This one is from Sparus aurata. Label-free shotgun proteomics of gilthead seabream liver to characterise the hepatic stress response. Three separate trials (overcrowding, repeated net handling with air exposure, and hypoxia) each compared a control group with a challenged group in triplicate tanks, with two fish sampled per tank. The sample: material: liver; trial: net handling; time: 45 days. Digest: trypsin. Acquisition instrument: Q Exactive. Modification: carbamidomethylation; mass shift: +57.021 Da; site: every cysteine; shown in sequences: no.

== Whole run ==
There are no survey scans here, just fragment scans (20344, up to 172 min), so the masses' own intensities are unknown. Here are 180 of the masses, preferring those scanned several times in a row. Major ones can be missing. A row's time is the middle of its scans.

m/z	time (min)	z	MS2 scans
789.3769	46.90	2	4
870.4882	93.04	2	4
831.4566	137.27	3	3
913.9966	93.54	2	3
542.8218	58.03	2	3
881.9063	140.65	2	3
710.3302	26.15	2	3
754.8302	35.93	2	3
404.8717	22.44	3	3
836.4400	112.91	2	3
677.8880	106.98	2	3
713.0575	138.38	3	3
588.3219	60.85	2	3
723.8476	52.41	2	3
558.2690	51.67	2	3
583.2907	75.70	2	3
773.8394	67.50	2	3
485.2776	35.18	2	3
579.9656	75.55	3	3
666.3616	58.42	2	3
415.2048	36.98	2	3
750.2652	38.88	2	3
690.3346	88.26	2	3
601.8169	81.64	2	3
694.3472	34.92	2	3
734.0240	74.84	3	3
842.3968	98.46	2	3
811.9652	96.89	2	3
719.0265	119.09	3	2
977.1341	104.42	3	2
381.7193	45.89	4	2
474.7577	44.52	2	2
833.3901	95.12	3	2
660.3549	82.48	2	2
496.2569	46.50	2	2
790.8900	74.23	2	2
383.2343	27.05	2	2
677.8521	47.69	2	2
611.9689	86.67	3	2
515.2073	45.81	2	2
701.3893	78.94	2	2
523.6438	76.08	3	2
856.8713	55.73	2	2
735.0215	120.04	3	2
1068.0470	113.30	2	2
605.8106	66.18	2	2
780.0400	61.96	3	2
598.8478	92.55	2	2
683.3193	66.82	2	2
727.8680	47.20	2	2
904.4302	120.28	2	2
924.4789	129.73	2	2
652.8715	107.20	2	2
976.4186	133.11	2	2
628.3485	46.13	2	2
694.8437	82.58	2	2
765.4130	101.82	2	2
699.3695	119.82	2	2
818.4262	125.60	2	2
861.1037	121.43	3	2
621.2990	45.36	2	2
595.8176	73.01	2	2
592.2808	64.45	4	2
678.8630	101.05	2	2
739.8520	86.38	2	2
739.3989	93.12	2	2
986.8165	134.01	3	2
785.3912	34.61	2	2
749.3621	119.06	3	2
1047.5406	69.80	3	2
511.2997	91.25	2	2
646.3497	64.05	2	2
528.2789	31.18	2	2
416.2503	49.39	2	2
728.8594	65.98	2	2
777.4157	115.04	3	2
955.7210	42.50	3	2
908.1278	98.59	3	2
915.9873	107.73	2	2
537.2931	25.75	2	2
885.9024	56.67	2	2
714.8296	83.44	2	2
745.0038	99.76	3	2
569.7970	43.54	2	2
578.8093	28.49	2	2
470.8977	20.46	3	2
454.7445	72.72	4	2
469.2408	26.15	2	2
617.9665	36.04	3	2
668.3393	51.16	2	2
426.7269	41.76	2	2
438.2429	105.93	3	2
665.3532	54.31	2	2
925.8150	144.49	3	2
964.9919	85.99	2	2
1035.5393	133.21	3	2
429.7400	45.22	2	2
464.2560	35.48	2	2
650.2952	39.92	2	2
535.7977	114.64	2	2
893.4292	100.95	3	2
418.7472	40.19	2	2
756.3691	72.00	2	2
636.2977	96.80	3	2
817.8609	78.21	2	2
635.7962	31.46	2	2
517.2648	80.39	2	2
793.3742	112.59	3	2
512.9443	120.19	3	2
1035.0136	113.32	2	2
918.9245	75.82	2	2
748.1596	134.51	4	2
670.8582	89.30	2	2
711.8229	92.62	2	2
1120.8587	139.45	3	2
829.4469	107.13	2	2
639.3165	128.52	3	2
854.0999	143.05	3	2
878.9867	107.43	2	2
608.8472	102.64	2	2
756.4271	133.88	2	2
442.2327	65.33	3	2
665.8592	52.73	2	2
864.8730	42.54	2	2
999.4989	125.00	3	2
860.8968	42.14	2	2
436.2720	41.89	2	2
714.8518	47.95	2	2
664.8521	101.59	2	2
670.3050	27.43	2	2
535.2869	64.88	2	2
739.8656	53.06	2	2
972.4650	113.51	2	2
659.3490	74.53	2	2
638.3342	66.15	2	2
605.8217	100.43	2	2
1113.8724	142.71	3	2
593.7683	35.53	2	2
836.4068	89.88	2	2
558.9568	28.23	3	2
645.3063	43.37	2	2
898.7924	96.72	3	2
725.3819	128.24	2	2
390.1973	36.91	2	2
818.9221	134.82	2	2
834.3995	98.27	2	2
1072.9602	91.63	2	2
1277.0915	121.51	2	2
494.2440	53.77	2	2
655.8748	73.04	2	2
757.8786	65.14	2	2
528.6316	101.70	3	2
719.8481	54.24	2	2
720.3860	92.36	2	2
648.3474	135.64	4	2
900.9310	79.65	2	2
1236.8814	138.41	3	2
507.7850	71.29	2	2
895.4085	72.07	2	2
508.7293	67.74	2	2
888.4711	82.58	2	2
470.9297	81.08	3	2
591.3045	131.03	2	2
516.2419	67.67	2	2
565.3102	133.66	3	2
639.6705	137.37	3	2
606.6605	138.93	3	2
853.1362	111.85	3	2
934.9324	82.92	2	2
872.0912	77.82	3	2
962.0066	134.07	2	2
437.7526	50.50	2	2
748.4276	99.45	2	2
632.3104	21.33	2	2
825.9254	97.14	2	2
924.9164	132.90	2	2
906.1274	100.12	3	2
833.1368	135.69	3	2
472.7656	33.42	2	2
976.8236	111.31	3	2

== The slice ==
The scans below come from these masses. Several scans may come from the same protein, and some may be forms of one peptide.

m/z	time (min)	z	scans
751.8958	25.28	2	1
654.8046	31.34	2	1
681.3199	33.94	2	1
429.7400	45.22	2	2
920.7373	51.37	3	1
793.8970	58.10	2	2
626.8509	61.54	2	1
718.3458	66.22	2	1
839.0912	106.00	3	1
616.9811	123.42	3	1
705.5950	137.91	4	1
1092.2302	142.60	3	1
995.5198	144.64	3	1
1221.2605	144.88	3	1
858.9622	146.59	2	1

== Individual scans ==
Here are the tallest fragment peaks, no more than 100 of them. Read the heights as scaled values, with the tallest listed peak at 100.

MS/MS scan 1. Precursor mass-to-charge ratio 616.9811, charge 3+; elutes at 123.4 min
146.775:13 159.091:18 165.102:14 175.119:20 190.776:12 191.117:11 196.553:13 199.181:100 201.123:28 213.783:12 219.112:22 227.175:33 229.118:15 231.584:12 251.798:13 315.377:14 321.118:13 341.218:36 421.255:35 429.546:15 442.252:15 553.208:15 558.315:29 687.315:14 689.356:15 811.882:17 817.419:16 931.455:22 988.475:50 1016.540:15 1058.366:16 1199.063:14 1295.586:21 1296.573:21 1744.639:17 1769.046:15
Putative peptide: LILDVFCGNQMHFVR
Certainty: secure
Protein: Glucose-6-phosphate 1-dehydrogenase (G6PD, A0A671XWC8)
Fragment annotation: 175.119 y1, 199.181 a2, 201.123 internal-LD-28, 227.175 b2, 229.118 internal-LD, 421.255 y3, 558.315 y4, 689.356 y5, 811.882 y13^2, 817.419 y6, 931.455 y7, 988.475 y8, 1295.586 y10

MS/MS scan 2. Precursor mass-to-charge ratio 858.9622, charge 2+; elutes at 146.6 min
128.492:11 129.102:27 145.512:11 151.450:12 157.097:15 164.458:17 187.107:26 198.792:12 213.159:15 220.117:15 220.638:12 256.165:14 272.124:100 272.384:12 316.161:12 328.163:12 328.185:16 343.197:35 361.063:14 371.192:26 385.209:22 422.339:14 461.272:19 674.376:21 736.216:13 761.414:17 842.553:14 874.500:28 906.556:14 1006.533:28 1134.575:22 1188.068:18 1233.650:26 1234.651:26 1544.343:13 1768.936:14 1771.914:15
Putative peptide: GVDVIVEMLSNVNLSK
Certainty: secure
Protein: Crystallin, zeta (quinone reductase) (CRYZ, A0A671VR93)
Fragment annotation: 129.102 a2, 157.097 b2, 213.159 internal-VI, 272.124 b3, 328.163 internal-NVN, 328.185 internal-DVI, 343.197 a4, 371.192 b4, 461.272 y4, 674.376 y6, 761.414 y7, 874.500 y8, 1134.575 y10, 1233.650 y11, 1234.651 y11 iso1

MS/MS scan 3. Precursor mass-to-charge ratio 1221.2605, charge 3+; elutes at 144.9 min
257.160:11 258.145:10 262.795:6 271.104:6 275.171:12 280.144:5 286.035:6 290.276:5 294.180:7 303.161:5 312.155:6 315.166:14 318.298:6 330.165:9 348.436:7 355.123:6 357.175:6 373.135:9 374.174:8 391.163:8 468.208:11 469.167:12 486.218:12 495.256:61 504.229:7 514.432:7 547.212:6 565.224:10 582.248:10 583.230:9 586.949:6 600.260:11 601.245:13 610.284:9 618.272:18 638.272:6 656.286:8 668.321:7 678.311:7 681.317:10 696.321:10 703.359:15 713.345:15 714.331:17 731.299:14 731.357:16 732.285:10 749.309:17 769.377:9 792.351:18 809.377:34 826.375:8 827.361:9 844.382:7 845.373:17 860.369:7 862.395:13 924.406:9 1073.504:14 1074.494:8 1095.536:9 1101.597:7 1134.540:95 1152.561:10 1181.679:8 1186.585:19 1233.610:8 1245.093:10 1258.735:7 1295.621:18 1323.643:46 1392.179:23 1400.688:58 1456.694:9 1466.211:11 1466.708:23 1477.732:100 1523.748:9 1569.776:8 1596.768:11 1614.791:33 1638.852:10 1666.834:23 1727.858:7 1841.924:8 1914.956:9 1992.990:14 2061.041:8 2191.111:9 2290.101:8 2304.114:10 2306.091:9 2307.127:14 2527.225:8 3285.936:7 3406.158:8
Putative peptide: LNSSSELMPITWNEFANIHPFVPLDQADGYQK
Certainty: secure
Protein: Glycine cleavage system P protein (GLDC, A0A671UM37)
Fragment annotation: 257.160 y2-18, 258.145 y2-17, 275.171 y2, 312.155 internal-SEL-18, 315.166 b3, 330.165 internal-SEL, 357.175 internal-LDQ, 374.174 internal-ELM, 391.163 internal-NEF, 495.256 y4, 600.260 b6-18, 601.245 b6-17, 610.284 y5, 618.272 b6, 681.317 y6, 703.359 a7, 713.345 b7-18, 714.331 b7-17, 731.357 b7, 792.351 y7-17, 809.377 y7, 844.382 b8-18, 845.373 b8-17, 862.395 b8, 924.406 y8, 1134.540 y10, 1233.610 y11, 1245.093 y21^2, 1295.621 y22^2, 1392.179 y24-17^2, 1400.688 y24^2, 1466.211 y25^2, 1466.708 y25^2 iso1, 1477.732 y13, 1596.768 y14-18, 1614.791 y14, 1841.924 y16

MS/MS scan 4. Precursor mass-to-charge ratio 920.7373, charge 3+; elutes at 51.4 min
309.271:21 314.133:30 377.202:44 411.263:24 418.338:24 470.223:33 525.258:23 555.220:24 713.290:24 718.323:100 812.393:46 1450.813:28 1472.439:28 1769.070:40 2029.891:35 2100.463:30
Putative peptide: DPTKPICPEQMSNDAETQPDEKTE
Certainty: uncertain
Protein: Uncharacterized protein (A0A671U2A2), if the peptide is right
Fragment annotation: 314.133 b3, 377.202 y3, 470.223 internal-PDEK, 718.323 y6, 812.393 b7

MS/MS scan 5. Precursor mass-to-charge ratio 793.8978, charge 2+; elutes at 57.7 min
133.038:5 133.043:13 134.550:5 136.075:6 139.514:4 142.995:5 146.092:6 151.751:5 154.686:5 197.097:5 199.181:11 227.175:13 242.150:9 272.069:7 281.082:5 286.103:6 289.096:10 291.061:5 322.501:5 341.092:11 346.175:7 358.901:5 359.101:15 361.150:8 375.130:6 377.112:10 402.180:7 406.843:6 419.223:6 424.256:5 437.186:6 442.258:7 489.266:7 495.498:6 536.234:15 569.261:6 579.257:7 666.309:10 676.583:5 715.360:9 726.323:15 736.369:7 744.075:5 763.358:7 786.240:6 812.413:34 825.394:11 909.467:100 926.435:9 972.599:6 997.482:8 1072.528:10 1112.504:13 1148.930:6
Putative peptide: LLQCYPPPEDGAVK
Certainty: probable
Protein: AP-2 complex subunit alpha (AP2A1, A0A671YC99)
Fragment annotation: 133.043 C(cam) immonium, 136.075 Y immonium, 199.181 a2, 227.175 b2, 402.180 internal-LQC, 489.266 y5, 536.234 internal-PPPED, 715.360 y7, 812.413 y8, 909.467 y9, 1072.528 y10

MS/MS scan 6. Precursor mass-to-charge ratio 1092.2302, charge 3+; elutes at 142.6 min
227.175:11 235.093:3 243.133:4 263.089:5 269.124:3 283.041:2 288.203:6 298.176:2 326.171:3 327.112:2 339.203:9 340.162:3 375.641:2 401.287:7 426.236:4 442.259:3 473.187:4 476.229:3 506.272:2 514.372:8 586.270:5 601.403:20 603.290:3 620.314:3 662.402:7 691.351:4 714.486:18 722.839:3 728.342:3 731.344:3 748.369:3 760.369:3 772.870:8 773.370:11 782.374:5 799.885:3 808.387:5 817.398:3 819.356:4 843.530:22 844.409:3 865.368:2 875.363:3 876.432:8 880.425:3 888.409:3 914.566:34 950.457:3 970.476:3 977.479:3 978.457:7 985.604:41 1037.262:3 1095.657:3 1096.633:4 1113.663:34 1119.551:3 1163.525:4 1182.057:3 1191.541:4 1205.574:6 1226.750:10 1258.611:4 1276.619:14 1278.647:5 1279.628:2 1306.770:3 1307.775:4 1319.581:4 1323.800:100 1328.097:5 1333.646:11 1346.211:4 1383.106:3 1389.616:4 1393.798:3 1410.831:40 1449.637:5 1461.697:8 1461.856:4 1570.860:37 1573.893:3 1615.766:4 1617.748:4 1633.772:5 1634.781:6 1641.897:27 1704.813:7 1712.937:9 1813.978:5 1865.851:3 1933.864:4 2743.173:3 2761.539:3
Putative peptide: LLEDDPHSALNAGQTAACSPIQAAELSLLLR
Certainty: secure
Protein: Zgc:152951 (zgc:152951, A0A671XD13)
Fragment annotation: 227.175 b2, 243.133 internal-LE, 288.203 y2, 298.176 internal-SPI, 339.203 internal-PIQ, 401.287 y3, 426.236 internal-SPIQ, 473.187 internal-LEDD, 506.272 internal-PHSAL, 514.372 y4, 586.270 b5, 601.403 y5, 603.290 b11^2, 620.314 internal-PHSALN, 662.402 y12^2, 714.486 y6, 722.839 b14-17^2, 772.870 b15-18^2, 773.370 b15-17^2, 808.387 b16-18^2, 817.398 b16^2, 843.530 y7, 914.566 y8, 950.457 a9, 978.457 b9, 985.604 y9, 1095.657 y10-18, 1096.633 y10-17, 1113.663 y10, 1205.574 b11, 1226.750 y11, 1258.611 b12-18, 1276.619 b12, 1306.770 y12-17, 1307.775 y12-17 iso1, 1323.800 y12, 1333.646 b13, 1393.798 y13-17, 1410.831 y13, 1461.697 b14, 1570.860 y14, 1615.766 b16-18, 1633.772 b16, 1634.781 b16 iso1, 1641.897 y15, 1704.813 b17, 1712.937 y16, 1813.978 y17, 1933.864 b19-18

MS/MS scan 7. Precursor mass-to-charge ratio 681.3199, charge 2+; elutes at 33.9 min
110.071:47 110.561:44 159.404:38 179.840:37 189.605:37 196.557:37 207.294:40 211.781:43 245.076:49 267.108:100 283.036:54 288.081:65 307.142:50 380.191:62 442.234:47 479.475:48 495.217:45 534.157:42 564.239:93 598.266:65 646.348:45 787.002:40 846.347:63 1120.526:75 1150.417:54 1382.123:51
Putative peptide: unassigned

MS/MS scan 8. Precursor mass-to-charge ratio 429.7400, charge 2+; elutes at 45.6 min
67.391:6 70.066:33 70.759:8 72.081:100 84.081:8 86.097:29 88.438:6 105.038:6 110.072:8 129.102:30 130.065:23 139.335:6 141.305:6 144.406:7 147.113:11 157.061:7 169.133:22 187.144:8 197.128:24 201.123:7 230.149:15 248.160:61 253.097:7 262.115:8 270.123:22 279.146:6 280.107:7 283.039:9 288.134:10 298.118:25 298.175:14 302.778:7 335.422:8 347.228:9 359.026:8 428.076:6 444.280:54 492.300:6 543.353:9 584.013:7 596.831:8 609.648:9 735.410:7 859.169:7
Putative peptide: EWVPVTK
Certainty: secure
Protein: Small ribosomal subunit protein uS5 (RPS2, A0A671Y3F5)
Fragment annotation: 70.066 P immonium, 72.081 V immonium, 84.081 K-17 immonium, 129.102 y1-18, 147.113 y1, 169.133 internal-VP-28, 197.128 internal-VP, 201.123 internal-VT, 230.149 y2-18, 248.160 y2, 288.134 a2, 298.118 b2-18, 298.175 internal-PVT, 347.228 y3, 444.280 y4, 543.353 y5

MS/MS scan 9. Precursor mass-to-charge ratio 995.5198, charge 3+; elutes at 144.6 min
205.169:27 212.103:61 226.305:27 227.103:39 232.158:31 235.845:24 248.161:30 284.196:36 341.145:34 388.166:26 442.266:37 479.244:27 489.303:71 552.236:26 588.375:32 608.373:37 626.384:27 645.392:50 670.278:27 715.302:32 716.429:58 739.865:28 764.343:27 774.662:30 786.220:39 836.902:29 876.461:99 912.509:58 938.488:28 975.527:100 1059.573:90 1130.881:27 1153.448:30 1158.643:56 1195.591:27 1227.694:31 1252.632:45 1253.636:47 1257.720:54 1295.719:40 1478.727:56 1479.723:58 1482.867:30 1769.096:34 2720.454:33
Putative peptide: LLGLGTALLDNVDPNPENYVCAGVIQTK
Certainty: probable
Protein: AP-2 complex subunit alpha (AP2A1, A0A671YC99)
Fragment annotation: 248.161 y2, 284.196 b3, 341.145 internal-NPE, 388.166 internal-VCAG, 442.266 internal-VIQT, 489.303 y4, 588.375 y5, 608.373 b7-18, 626.384 b7, 645.392 y6, 715.302 internal-PNPENY, 716.429 y7, 739.865 y13^2, 836.902 y15-17^2, 876.461 y8, 975.527 y9, 1252.632 y11, 1253.636 y11 iso1, 1295.719 b13, 1478.727 y13, 1479.723 y13 iso1

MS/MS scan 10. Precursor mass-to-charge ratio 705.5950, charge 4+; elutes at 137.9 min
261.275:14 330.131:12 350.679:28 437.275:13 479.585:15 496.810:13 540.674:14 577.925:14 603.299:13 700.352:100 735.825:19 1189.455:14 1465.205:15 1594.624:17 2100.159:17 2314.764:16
Putative peptide: VAANSGFDVLCHALESYTALPYHQR
Certainty: uncertain
Protein: Hydroxyacid-oxoacid transhydrogenase, mitochondrial (ADHFE1, A0A671TVC4), if the peptide is right
Fragment annotation: 350.679 y5^2, 603.299 y4, 700.352 y5

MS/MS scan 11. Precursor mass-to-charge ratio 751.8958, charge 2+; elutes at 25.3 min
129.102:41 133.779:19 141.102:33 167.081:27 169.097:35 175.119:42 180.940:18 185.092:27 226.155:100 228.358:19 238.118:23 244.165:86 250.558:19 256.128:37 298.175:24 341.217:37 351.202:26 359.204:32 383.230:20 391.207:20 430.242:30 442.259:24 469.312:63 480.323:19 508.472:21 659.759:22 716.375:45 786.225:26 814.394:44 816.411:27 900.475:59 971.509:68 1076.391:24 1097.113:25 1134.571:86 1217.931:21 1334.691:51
Putative peptide: unknown

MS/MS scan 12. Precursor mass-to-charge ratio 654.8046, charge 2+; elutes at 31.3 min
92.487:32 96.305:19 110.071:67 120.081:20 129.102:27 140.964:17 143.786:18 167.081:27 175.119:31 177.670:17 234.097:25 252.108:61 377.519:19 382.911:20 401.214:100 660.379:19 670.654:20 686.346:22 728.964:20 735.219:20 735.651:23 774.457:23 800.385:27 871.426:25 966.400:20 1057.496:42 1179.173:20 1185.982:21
Putative peptide: GGHWANAVDPER
Certainty: secure
Protein: Zgc:162297 (zgc:162297, A0A671U2T2)
Fragment annotation: 110.071 H immonium, 175.119 y1, 234.097 b3-18, 252.108 b3, 401.214 y3, 686.346 y6, 800.385 y7, 871.426 y8, 1057.496 y9

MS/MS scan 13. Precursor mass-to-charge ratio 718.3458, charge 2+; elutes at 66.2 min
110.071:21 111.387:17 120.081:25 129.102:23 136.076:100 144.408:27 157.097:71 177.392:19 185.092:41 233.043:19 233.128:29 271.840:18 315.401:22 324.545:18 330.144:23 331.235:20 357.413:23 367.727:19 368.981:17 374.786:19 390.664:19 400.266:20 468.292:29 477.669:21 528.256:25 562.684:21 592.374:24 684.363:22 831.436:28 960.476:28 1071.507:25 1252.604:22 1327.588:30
Putative peptide: SPYQEFTDHLAK
Certainty: secure
Protein: Small ribosomal subunit protein uS5 (RPS2, A0A671Y3F5)
Fragment annotation: 110.071 H immonium, 120.081 F immonium, 129.102 y1-18, 136.076 Y immonium, 157.097 a2, 185.092 b2, 330.144 b3-18, 331.235 y3, 468.292 y4, 684.363 y6, 831.436 y7, 960.476 y8, 1071.507 y9-17

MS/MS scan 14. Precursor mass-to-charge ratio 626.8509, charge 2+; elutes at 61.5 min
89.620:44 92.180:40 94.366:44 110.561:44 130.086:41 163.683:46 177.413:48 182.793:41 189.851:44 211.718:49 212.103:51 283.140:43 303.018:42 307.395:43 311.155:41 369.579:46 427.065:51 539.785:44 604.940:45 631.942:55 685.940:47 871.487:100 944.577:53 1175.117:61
Putative peptide: GGPAVPLTNADLK
Certainty: probable
Protein: Uncharacterized LOC115589785 (LOC115589785, A0A671TPH1)
Fragment annotation: 130.086 y1-17, 212.103 b3, 283.140 b4, 871.487 y8

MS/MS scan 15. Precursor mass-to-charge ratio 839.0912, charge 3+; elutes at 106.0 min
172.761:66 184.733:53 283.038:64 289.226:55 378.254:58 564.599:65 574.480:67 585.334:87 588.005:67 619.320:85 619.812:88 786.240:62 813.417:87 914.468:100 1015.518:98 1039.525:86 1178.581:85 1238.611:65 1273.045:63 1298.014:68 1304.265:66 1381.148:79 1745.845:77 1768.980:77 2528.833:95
Putative peptide: PLSQAYHELAQVYTTNNPAELR
Certainty: probable
Protein: COP9 signalosome complex subunit 3 (COPS3, A0A671Y8B0)
Fragment annotation: 585.334 y5, 619.812 b11^2, 813.417 y7, 914.468 y8, 1015.518 y9, 1039.525 b9, 1178.581 y10, 1238.611 b11

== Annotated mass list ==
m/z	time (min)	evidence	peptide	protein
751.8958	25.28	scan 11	no label	-
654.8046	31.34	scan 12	GGHWANAVDPER	Zgc:162297 (A0A671U2T2)
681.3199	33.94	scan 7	no label	-
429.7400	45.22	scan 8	EWVPVTK	RPS2
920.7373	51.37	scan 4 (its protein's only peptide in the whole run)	DPTKPICPEQMSNDAETQPDEKTE (uncertain)	Uncharacterized protein (A0A671U2A2), if the peptide is right (rests on one peptide)
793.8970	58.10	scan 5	LLQCYPPPEDGAVK	AP2A1
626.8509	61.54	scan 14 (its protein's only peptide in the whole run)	GGPAVPLTNADLK	Uncharacterized LOC115589785 (A0A671TPH1) (rests on one peptide)
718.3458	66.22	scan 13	SPYQEFTDHLAK	RPS2
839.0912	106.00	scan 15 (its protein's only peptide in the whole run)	PLSQAYHELAQVYTTNNPAELR	COPS3 (rests on one peptide)
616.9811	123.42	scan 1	LILDVFCGNQMHFVR	G6PD
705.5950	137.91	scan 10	VAANSGFDVLCHALESYTALPYHQR (uncertain)	ADHFE1, if the peptide is right
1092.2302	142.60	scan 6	LLEDDPHSALNAGQTAACSPIQAAELSLLLR	Zgc:152951 (A0A671XD13)
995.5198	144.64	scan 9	LLGLGTALLDNVDPNPENYVCAGVIQTK	AP2A1
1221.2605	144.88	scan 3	LNSSSELMPITWNEFANIHPFVPLDQADGYQK	GLDC
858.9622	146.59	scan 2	GVDVIVEMLSNVNLSK	CRYZ

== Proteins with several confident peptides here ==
- Scans 5 and 9: 2 peptides of AP-2 complex subunit alpha (AP2A1, A0A671YC99). These scans cover residues 264-277 and 914-941 of its 989 residues.
- Scans 8 and 13: 2 peptides of Small ribosomal subunit protein uS5 (RPS2, A0A671Y3F5). These scans cover residues 268-274 and 473-484 of its 503 residues.